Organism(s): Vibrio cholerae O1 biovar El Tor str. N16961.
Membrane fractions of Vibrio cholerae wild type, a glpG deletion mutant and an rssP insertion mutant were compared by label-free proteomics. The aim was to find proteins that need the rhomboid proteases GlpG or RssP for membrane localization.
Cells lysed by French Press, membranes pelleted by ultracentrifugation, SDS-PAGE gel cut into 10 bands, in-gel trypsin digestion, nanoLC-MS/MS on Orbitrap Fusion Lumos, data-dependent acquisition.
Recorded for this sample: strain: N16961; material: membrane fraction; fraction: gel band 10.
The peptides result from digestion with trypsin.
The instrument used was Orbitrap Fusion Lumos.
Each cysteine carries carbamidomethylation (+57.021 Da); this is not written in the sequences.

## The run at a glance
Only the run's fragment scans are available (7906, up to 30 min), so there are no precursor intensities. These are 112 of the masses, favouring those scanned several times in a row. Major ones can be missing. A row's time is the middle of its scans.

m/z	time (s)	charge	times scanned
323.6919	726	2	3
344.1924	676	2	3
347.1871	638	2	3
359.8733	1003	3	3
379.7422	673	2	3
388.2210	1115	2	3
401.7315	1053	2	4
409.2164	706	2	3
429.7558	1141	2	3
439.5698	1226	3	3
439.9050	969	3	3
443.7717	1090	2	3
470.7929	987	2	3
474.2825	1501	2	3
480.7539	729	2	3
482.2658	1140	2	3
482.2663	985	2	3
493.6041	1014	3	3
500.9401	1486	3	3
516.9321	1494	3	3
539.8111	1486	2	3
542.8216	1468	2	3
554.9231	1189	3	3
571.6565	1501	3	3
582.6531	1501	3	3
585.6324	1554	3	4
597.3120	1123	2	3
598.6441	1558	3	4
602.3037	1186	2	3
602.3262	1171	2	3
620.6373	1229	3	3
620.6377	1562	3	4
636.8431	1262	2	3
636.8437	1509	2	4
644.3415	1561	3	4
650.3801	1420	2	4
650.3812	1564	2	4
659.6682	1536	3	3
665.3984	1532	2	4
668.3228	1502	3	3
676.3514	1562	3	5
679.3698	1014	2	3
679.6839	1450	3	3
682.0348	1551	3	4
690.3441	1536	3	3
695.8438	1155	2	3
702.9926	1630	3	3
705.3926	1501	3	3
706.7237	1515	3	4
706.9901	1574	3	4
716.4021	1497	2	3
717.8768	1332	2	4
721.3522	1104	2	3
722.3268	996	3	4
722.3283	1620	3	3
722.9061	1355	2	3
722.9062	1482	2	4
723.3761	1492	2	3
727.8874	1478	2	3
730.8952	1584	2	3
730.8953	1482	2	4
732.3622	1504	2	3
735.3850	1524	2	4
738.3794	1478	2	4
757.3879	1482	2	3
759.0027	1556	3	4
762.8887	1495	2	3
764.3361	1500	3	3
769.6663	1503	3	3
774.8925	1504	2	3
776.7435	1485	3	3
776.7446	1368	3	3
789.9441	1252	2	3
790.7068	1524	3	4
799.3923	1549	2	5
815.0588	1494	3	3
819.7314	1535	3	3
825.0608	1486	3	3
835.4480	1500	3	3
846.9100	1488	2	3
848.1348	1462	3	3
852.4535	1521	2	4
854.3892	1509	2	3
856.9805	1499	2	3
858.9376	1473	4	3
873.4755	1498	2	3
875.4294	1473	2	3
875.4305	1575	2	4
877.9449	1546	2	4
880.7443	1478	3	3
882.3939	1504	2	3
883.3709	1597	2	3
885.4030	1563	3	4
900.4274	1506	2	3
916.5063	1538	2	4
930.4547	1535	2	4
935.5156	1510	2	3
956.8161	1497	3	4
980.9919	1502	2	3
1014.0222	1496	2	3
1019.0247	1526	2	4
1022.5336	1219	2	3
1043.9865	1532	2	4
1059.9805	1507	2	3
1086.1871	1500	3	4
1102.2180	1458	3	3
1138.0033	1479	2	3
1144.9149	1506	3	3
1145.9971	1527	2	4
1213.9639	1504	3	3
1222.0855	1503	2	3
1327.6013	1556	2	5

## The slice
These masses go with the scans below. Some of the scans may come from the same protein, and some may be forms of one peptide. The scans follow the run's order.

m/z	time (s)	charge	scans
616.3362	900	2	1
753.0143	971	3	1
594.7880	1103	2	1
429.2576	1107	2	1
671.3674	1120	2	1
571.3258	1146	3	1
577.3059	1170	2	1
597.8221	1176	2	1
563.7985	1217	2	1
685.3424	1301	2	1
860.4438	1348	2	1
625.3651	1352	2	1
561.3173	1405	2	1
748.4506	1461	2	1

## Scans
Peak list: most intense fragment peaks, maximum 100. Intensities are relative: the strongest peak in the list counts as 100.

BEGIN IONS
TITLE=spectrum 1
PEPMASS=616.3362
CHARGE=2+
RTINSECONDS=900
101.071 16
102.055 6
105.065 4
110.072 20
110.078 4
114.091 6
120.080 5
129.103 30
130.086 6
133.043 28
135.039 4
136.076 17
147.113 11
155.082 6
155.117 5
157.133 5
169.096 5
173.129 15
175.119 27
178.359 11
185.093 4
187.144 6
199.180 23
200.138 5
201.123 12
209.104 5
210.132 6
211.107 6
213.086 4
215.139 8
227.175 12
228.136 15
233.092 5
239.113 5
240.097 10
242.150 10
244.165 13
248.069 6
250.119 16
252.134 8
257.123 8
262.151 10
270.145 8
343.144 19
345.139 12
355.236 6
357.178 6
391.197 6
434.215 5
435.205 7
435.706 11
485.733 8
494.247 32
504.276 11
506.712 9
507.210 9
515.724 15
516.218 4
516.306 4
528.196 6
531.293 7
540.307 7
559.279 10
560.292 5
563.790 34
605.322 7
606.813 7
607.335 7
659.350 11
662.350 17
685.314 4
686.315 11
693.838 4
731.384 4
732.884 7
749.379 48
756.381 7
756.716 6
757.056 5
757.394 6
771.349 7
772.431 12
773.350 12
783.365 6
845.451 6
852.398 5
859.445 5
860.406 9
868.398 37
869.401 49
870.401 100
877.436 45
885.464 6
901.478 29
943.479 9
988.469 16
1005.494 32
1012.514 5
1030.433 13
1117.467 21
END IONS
Potential peptides: {"LLQQSGTLESR": 0.99}
Source protein: Large ribosomal subunit assembly factor BipA (bipA, Q9KNJ4)
Assigned peaks:
749.379,y7
877.436,y8
1005.494,y9
494.247,y9-H2O^2
175.119,y1
199.180,a2
662.350,y6
101.071,Q immonium
988.469,y9-NH3
227.175,b2
504.276,y4
262.151,y2
860.406,y8-NH3
607.335,precursor-H2O^2
605.322,y5
102.055,E immonium
355.236,b3
391.197,y3

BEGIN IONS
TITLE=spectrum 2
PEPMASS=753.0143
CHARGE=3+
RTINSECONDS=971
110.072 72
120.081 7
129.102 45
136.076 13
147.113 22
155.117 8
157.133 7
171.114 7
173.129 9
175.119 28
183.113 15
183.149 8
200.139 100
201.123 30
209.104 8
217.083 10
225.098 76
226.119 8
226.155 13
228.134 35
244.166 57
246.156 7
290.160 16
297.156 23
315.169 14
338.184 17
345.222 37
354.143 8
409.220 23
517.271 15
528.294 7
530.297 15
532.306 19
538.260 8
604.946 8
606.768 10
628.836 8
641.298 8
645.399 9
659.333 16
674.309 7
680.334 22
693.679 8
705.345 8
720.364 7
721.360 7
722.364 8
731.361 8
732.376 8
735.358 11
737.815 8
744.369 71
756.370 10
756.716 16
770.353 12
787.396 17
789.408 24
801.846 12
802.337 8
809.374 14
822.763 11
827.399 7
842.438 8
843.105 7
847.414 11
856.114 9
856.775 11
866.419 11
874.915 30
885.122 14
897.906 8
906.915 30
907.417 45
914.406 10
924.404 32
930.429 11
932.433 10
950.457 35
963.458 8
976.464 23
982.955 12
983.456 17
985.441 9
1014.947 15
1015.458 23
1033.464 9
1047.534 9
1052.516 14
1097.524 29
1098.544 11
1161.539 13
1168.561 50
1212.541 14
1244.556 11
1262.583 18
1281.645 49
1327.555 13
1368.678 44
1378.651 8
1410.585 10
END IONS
Potential peptides: {"NLSEPIKM(+15.99)DCKDEYGDVAR selected as M+1": 0.99}
Source protein: Methyl-accepting chemotaxis protein (VC_2439, Q9KPD3)
Assigned peaks:
200.139,a2
907.417,y15^2+i
345.222,y3
228.134,b2
924.404,y8
874.915,y15-CH4SO^2
906.915,y15^2
175.119,y1
297.156,b3-H2O
680.334,y6
983.456,y17-CH4SO^2+i
1014.947,y17^2
517.271,y5
809.374,y7
315.169,b3
136.076,Y immonium
1327.555,y11
982.955,y17-CH4SO^2
801.846,y13^2
606.768,y10^2
1410.585,y12-CH4SO
897.906,y15-H2O^2
246.156,y2

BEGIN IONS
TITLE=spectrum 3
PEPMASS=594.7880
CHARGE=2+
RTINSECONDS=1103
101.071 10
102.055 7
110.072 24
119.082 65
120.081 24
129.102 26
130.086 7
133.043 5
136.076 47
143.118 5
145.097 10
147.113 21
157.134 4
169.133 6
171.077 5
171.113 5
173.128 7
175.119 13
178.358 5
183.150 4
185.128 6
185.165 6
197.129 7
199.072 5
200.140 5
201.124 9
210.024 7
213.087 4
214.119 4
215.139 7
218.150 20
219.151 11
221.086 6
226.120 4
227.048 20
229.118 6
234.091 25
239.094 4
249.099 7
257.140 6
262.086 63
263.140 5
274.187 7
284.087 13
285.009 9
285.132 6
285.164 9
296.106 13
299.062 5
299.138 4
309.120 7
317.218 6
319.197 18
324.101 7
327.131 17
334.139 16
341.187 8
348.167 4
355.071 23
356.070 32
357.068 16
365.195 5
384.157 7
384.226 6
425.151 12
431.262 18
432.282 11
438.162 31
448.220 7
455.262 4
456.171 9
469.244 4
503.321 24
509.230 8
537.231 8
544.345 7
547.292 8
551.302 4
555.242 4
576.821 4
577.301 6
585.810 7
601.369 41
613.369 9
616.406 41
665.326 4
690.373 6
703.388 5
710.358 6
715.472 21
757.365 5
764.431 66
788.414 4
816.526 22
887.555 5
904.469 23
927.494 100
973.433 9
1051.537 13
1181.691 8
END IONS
Potential peptides: {"TCYYGINVAK": 0.99}
Source protein: Chemotaxis protein CheV (VC_1602, Q9KRN4)
Assigned peaks:
927.494,y8
764.431,y7
262.086,b2
136.076,Y immonium
601.369,y6
129.102,y1-H2O
234.091,a2
147.113,y1
218.150,y2
431.262,y4
425.151,b3
201.124,y2-NH3
384.157,int(YYG)
130.086,y1-NH3
448.220,int(YGIN)
544.345,y5
384.226,int(GINV)
317.218,y3
133.043,C(cam) immonium
200.140,y2-H2O

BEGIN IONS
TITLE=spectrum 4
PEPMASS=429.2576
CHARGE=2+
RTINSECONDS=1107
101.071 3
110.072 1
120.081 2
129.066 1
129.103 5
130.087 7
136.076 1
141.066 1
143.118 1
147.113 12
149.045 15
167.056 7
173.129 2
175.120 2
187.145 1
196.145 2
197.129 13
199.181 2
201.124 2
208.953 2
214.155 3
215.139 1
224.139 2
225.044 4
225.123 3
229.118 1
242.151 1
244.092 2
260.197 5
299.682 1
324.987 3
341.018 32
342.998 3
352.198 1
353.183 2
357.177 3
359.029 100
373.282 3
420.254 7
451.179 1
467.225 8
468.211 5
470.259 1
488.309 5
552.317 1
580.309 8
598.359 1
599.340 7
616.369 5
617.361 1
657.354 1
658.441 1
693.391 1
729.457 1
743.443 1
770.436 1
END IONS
Potential peptides: {"QLQDLIK": 0.99}
Source protein: Methyl-accepting chemotaxis protein (VC_2439, Q9KPD3)
Assigned peaks:
147.113,y1
467.225,b4-H2O
580.309,b5-H2O
599.340,y5-NH3
130.087,y1-NH3
420.254,precursor-H2O^2
488.309,y4
616.369,y5
129.103,y1-H2O
468.211,b4-NH3
260.197,y2
373.282,y3
357.177,int(LQD)
225.123,b2-NH3
101.071,a1
214.155,a2
224.139,b2-H2O
353.183,b3-NH3
242.151,b2
598.359,y5-H2O
693.391,b6-H2O
729.457,y6
470.259,int(LQDL)
352.198,b3-H2O
299.682,y5-H2O^2

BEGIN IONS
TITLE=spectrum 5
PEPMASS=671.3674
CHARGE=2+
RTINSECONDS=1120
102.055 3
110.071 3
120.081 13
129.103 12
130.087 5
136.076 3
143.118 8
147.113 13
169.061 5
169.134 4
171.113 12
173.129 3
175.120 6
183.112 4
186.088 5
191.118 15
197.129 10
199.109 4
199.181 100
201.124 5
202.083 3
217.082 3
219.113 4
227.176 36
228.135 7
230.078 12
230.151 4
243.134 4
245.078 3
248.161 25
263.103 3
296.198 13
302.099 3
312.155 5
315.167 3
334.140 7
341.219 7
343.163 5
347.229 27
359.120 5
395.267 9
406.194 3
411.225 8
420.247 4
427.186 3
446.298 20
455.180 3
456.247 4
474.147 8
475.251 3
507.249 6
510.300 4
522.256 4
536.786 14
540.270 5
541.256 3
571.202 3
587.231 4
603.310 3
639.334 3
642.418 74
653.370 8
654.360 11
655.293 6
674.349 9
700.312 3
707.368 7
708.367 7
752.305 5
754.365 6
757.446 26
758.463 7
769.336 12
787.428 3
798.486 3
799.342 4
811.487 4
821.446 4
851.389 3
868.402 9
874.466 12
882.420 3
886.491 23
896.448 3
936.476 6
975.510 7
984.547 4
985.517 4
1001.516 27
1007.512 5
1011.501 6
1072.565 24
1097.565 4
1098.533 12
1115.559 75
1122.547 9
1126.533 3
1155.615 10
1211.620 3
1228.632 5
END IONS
Potential peptides: {"GIVPTSIAQGAAEK": 0.90}
Source protein: MSHA biogenesis protein MshG (VC_0406, Q9KUV6)
Assigned peaks:
1072.565,y11
536.786,y11^2
147.113,y1
129.103,y1-H2O
874.466,y9
171.113,b2
674.349,y7
143.118,a2
975.510,y10
130.087,y1-NH3
102.055,E immonium
475.251,y5
787.428,y8
603.310,y6

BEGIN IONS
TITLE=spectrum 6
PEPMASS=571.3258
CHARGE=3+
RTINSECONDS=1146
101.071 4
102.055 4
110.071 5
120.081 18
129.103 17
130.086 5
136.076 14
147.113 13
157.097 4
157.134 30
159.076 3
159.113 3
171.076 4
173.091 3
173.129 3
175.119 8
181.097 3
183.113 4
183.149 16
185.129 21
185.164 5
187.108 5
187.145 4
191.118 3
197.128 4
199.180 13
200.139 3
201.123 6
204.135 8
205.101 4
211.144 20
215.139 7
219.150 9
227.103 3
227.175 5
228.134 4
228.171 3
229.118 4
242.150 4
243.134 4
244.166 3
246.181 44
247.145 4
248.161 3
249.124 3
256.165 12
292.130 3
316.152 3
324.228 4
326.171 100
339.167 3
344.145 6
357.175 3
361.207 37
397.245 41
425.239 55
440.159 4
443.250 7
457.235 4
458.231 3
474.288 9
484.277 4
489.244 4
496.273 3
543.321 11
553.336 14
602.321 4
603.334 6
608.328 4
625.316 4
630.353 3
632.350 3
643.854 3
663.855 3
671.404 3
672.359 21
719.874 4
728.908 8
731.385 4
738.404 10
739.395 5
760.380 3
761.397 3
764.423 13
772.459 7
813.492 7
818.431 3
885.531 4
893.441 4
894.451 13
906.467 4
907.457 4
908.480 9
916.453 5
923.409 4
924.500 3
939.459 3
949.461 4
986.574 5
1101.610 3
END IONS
Potential peptides: {"ALALGANDTLTKPEIGK": 0.99}
Source protein: Chemotaxis protein CheV (VC_1602, Q9KRN4)
Assigned peaks:
157.134,a2
672.359,y13^2
185.129,b2
129.103,y1-H2O
764.423,y15^2
147.113,y1
256.165,b3
543.321,y5
204.135,y2
728.908,y14^2
772.459,y7
130.086,y1-NH3
986.574,y9
187.108,y2-NH3
608.328,y11^2
242.150,int(ALG)
885.531,y8
102.055,E immonium
159.113,y3^2
671.404,y6
643.854,y12^2
228.171,a3
663.855,y13-NH3^2
1101.610,y10

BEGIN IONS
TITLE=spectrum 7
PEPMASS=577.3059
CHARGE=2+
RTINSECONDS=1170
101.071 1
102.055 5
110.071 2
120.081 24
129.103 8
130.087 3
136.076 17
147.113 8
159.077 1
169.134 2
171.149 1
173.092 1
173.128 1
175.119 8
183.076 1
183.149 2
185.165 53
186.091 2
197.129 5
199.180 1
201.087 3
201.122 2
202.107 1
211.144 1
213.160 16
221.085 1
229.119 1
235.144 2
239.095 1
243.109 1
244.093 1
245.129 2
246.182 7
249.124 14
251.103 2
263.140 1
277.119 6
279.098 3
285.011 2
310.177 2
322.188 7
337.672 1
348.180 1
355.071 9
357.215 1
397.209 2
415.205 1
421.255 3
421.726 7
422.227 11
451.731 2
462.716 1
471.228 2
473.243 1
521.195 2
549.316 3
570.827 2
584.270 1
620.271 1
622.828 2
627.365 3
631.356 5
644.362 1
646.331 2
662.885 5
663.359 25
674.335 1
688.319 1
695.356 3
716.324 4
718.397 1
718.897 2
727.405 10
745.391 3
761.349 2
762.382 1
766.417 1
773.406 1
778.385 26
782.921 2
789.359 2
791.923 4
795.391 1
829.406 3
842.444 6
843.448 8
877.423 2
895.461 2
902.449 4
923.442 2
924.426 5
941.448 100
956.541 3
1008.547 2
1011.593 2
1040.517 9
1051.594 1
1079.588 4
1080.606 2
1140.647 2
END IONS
Potential peptides: {"LVYDNQVFR": 0.99}
Source protein: PepSY domain-containing protein (VC_1637, Q9KRK3)
Assigned peaks:
941.448,y7
185.165,a2
778.385,y6
663.359,y5
120.081,F immonium
136.076,Y immonium
213.160,b2
1040.517,y8
175.119,y1
322.188,y2
924.426,y7-NH3
716.324,b6-NH3
421.255,y3
549.316,y4
279.098,int(YD)
235.144,int(VY-CO)
251.103,int(YD-CO)
471.228,y7^2
646.331,y5-NH3
923.442,y7-H2O
101.071,Q immonium
263.140,int(VY)
473.243,b4-H2O
243.109,int(NQ)
462.716,y7-NH3^2

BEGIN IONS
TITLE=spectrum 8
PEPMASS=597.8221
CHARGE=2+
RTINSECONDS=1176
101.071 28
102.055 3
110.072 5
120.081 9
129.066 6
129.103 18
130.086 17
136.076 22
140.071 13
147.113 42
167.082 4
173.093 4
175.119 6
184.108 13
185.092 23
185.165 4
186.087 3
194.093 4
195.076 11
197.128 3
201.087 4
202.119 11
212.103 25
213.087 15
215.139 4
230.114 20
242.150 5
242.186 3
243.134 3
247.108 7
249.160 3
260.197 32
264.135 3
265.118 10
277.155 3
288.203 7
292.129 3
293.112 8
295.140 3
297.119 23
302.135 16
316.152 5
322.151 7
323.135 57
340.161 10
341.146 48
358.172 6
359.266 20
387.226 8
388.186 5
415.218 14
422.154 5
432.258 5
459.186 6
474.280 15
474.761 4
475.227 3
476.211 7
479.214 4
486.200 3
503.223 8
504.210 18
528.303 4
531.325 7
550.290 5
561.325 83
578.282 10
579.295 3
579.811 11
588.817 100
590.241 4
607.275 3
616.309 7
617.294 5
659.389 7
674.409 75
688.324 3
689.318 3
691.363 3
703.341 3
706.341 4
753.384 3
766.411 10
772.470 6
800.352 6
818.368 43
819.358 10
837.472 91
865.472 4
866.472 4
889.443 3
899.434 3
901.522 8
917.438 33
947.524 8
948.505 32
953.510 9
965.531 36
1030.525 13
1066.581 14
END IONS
Potential peptides: {"QTQYLSDVIK": 0.99}
Source protein: Methyl-accepting chemotaxis protein (VC_2439, Q9KPD3)
Assigned peaks:
588.817,precursor-H2O^2
837.472,y7
561.325,y5
674.409,y6
341.146,b3-NH3
818.368,b7-H2O
147.113,y1
965.531,y8
917.438,b8-H2O
260.197,y2
948.505,y8-NH3
101.071,a1
212.103,b2-H2O
136.076,Y immonium
230.114,b2
359.266,y3
504.210,b4-NH3
129.103,y1-H2O
130.086,y1-NH3
302.135,int(SDV)
213.087,b2-NH3
1066.581,y9
415.218,int(LSDV)
1030.525,b9-H2O
202.119,a2
340.161,b3-H2O
819.358,b7-NH3
503.223,b4-H2O
947.524,y8-H2O
616.309,b5-H2O
358.172,b3
617.294,b5-NH3
316.152,int(LSD)
474.761,y8-NH3^2
479.214,int(YLSD)
292.129,int(QY)
277.155,int(YL)
242.186,y2-H2O
264.135,int(QY-CO)
249.160,int(YL-CO)
703.341,b6-H2O
Further peaks fit a co-eluting peptide: YEELQVTVGR [z=2] - y1 175.119, b2 293.112, b3 422.154, y4 432.258, y5 531.325, y7 772.470

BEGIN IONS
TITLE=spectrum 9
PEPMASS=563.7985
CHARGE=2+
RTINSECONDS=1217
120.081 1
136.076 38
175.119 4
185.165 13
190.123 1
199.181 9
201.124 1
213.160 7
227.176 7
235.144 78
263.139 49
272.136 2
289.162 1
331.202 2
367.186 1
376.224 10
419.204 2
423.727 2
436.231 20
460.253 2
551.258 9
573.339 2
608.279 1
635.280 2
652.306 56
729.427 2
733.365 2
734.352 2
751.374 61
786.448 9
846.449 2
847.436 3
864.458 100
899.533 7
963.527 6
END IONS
Potential peptides: {"YVIVTDFNR": 0.99}
Source protein: Chemotaxis protein CheV (VC_1602, Q9KRN4)
Assigned peaks:
864.458,y7
235.144,a2
751.374,y6
652.306,y5
263.139,b2
136.076,Y immonium
436.231,y3
185.165,int(VI-CO)
376.224,b3
551.258,y4
213.160,int(VI)
963.527,y8
175.119,y1
847.436,y7-NH3
635.280,y5-NH3
272.136,y2-NH3
734.352,y6-NH3
423.727,y7-H2O^2
733.365,y6-H2O
419.204,y3-NH3
846.449,y7-H2O
289.162,y2
201.124,int(VT)
120.081,F immonium
367.186,y6-H2O^2
Further peaks fit a co-eluting peptide: ILIGGVINQAK [z=2] - b2 227.176, y4 460.253, y5 573.339, y7 729.427, y8 786.448, y9 899.533

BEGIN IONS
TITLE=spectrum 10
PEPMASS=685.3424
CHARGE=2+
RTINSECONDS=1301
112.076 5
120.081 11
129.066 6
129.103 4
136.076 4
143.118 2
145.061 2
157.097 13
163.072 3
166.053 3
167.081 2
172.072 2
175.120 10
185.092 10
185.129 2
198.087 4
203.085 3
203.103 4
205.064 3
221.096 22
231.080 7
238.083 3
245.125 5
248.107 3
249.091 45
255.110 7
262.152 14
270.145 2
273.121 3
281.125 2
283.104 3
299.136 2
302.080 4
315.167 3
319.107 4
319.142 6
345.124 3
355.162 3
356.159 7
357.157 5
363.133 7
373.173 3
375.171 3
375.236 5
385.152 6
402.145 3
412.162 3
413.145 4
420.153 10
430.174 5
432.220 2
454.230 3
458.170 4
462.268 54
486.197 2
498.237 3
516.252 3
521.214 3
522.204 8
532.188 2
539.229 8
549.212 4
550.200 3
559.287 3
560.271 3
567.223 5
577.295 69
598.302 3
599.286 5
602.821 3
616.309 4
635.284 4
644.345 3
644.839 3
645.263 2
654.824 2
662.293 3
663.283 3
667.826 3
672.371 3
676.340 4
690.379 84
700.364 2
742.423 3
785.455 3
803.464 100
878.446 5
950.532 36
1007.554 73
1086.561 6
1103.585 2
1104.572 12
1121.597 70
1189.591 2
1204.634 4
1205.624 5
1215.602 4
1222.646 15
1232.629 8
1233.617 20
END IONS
Potential peptides: {"M(+15.99)TNGFLIDSISR": 0.99}
Source protein: Chemotaxis protein CheV (VC_1602, Q9KRN4)
Assigned peaks:
803.464,y7
690.379,y6
1007.554,y9
1121.597,y10
577.295,y5
462.268,y4
249.091,b2
950.532,y8
221.096,a2
1222.646,y11
262.152,y2
1104.572,y10-NH3
120.081,F immonium
420.153,b4
175.120,y1
185.092,b2-CH4SO
539.229,a5
363.133,b3
356.159,b4-CH4SO
231.080,b2-H2O
255.110,int(TNG-H2O)
319.142,int(NGF)
1205.624,y11-NH3
375.236,y3
567.223,b5
245.125,y2-NH3
676.340,precursor-H2O^2
549.212,b5-H2O
1204.634,y11-H2O
616.309,b6-CH4SO
550.200,b5-NH3
663.283,b6-NH3
602.821,y11-H2O^2
273.121,int(TNG)
672.371,y6-H2O
560.271,y5-NH3
345.124,b3-H2O
402.145,b4-H2O
662.293,b6-H2O
785.455,y7-H2O
559.287,y5-H2O
1103.585,y10-H2O
172.072,int(NG)
299.136,b3-CH4SO

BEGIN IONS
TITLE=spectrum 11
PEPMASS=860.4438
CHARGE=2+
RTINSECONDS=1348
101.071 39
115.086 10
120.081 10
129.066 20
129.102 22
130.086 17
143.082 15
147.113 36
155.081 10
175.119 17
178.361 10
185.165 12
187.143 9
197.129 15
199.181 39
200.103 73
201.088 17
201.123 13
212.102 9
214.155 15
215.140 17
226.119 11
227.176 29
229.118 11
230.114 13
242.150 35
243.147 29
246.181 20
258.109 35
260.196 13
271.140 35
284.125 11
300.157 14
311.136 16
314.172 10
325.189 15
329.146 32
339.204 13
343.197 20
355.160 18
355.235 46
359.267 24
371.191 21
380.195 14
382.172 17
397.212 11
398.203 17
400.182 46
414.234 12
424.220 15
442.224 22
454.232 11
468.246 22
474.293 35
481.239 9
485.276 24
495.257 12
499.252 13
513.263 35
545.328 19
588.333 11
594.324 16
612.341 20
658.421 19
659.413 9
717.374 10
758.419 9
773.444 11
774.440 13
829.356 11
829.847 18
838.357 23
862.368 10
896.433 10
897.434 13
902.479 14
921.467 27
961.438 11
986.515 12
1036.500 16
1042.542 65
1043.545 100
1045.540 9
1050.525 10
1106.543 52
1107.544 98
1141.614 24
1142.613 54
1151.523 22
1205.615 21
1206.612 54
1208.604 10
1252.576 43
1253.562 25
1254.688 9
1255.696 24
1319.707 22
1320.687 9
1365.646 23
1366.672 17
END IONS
Potential peptides: {"ILQLTDDGFENDVIK": 0.99}
Source protein: Thioredoxin (VC_0306, Q9KV51)
Assigned peaks:
355.235,b3
1252.576,y11
199.181,a2
101.071,Q immonium
147.113,y1
474.293,y4
227.176,b2
921.467,y8
359.267,y3
1365.646,y12
129.102,y1-H2O
1151.523,y10
130.086,y1-NH3
1036.500,y9
424.220,y7-NH3^2
260.196,y2
588.333,y5
120.081,F immonium
717.374,y6
Further peaks fit a co-eluting peptide: AAGAELVGM(+15.99)EDLADLVK [z=2] - b2 143.082, b3 200.103, y2 246.181, b4 271.140, b5 400.182, y5 545.328, y7 773.444, y8 902.479, y10 1106.543, y11 1205.615

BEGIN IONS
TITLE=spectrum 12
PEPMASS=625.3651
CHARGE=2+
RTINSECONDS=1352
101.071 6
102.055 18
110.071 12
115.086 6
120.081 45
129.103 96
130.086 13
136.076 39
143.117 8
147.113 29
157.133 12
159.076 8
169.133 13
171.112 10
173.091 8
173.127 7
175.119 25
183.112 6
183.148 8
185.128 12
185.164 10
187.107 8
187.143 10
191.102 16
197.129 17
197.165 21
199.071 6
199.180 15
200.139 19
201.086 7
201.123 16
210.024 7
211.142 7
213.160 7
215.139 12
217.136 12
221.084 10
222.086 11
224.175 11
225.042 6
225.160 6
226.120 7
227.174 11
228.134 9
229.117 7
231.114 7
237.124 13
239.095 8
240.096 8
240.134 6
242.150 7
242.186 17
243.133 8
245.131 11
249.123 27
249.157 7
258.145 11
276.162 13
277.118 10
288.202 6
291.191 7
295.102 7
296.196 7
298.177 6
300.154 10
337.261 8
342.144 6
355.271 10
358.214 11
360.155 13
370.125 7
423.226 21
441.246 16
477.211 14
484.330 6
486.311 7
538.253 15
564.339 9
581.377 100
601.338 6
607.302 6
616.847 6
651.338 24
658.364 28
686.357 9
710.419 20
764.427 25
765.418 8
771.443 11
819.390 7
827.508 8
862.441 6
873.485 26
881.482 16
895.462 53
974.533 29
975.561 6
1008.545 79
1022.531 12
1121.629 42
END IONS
Potential peptides: {"KLIMILDFEK": 0.99}
Source protein: Chemotaxis protein CheV (VC_1602, Q9KRN4)
Assigned peaks:
129.103,y1-H2O
1008.545,y8
895.462,y7
120.081,F immonium
1121.629,y9
147.113,y1
764.427,y6
651.338,y5
423.226,y3
102.055,E immonium
242.186,b2
538.253,y4
130.086,y1-NH3
358.214,int(LIM)
258.145,y2-H2O
224.175,b2-H2O
355.271,b3
337.261,b3-H2O
827.508,b7
486.311,b4
616.847,precursor-NH3^2
225.160,b2-NH3

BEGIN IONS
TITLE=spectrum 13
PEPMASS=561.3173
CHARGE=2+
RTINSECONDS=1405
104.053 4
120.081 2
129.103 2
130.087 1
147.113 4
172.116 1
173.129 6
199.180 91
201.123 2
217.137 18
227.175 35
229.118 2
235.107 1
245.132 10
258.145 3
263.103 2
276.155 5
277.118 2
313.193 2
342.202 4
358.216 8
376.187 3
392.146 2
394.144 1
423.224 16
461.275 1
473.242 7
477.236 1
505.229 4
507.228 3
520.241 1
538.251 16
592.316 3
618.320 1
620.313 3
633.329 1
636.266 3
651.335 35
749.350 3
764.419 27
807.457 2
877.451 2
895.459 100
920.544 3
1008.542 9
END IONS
Relative to scan 12, the neutral mass is about 128.10 Da lighter. The peaks in common include scan 12's y1, y3, y4, y5, y6, y7 and y8. Moved by the same mass: scan 12's b3 to 227.175 (b2 here), b4 to 358.216 (b3 here).
Potential peptides: {"LIMILDFEK": 0.99}
Source protein: Chemotaxis protein CheV (VC_1602, Q9KRN4)
Assigned peaks:
895.459,y7
199.180,a2
227.175,b2
651.335,y5
764.419,y6
217.137,int(IM-CO)
423.224,y3
538.251,y4
245.132,int(IM)
1008.542,y8
358.216,b3
473.242,int(MILD)
276.155,y2
147.113,y1
104.053,M immonium
505.229,int(LDFE)
342.202,int(ILD)
376.187,int(LDF)
258.145,y2-H2O
392.146,int(DFE)
201.123,int(LD-CO)
877.451,y7-H2O
129.103,y1-H2O
120.081,F immonium
277.118,int(FE)
263.103,int(DF)
229.118,int(LD)
235.107,int(DF-CO)
633.329,y5-H2O
130.087,y1-NH3
520.241,y4-H2O

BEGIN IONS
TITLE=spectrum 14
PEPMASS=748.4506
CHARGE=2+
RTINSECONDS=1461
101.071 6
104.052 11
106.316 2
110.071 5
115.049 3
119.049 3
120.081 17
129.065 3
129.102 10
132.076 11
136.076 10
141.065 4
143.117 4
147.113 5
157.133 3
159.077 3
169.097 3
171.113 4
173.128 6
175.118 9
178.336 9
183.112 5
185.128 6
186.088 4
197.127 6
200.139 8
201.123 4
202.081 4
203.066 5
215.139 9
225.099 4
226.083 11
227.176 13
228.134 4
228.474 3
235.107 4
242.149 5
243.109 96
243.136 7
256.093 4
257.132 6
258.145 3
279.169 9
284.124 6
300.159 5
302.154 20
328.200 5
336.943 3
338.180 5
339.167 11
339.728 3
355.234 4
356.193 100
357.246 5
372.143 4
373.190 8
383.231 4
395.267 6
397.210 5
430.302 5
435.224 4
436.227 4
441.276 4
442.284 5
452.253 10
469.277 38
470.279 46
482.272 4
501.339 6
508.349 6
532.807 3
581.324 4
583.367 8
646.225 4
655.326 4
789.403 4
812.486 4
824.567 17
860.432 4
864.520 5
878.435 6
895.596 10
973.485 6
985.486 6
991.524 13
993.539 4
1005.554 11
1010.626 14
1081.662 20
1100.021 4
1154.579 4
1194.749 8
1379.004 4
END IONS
Potential peptides: {"IGMLADAPIIALVAK": 0.99}
Source protein: hydroxymethylpyrimidine kinase (VC_1296, Q9KSG0)
Assigned peaks:
1081.662,y11
302.154,b3
824.567,y8
1010.626,y10
104.052,M immonium
895.596,y9
129.102,y1-H2O
1194.749,y12
200.139,y2-H2O
501.339,y5
430.302,y4
147.113,y1
201.123,y2-NH3
143.117,a2
171.113,b2

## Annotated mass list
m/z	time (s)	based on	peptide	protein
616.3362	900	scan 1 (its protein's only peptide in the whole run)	LLQQSGTLESR	bipA (rests on one peptide)
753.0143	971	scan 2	NLSEPIKM(+15.99)DCKDEYGDVAR selected as M+1	Methyl-accepting chemotaxis protein (Q9KPD3)
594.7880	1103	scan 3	TCYYGINVAK	Chemotaxis protein CheV (Q9KRN4)
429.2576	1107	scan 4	QLQDLIK	Methyl-accepting chemotaxis protein (Q9KPD3)
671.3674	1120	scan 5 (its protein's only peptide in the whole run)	GIVPTSIAQGAAEK	MSHA biogenesis protein MshG (Q9KUV6) (rests on one peptide)
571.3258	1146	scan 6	ALALGANDTLTKPEIGK	Chemotaxis protein CheV (Q9KRN4)
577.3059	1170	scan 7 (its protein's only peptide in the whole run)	LVYDNQVFR	PepSY domain-containing protein (Q9KRK3) (rests on one peptide)
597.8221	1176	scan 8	QTQYLSDVIK	Methyl-accepting chemotaxis protein (Q9KPD3)
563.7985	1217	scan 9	YVIVTDFNR	Chemotaxis protein CheV (Q9KRN4)
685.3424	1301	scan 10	M(+15.99)TNGFLIDSISR	Chemotaxis protein CheV (Q9KRN4)
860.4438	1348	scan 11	ILQLTDDGFENDVIK	Thioredoxin (Q9KV51)
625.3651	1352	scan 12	KLIMILDFEK	Chemotaxis protein CheV (Q9KRN4)
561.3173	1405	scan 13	LIMILDFEK	Chemotaxis protein CheV (Q9KRN4)
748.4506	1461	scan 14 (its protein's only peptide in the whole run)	IGMLADAPIIALVAK	hydroxymethylpyrimidine kinase (Q9KSG0) (rests on one peptide)

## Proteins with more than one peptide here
- Scans 2, 4 and 8: 3 peptides of Methyl-accepting chemotaxis protein (VC_2439, Q9KPD3). These scans cover residues 109-118, 124-142 and 150-156 of its 433 residues.
- Scans 3, 6, 9, 10, 12 and 13: 6 peptides of Chemotaxis protein CheV (VC_1602, Q9KRN4). These scans cover residues 38-47, 99-119, 152-161 and 300-316 of its 328 residues.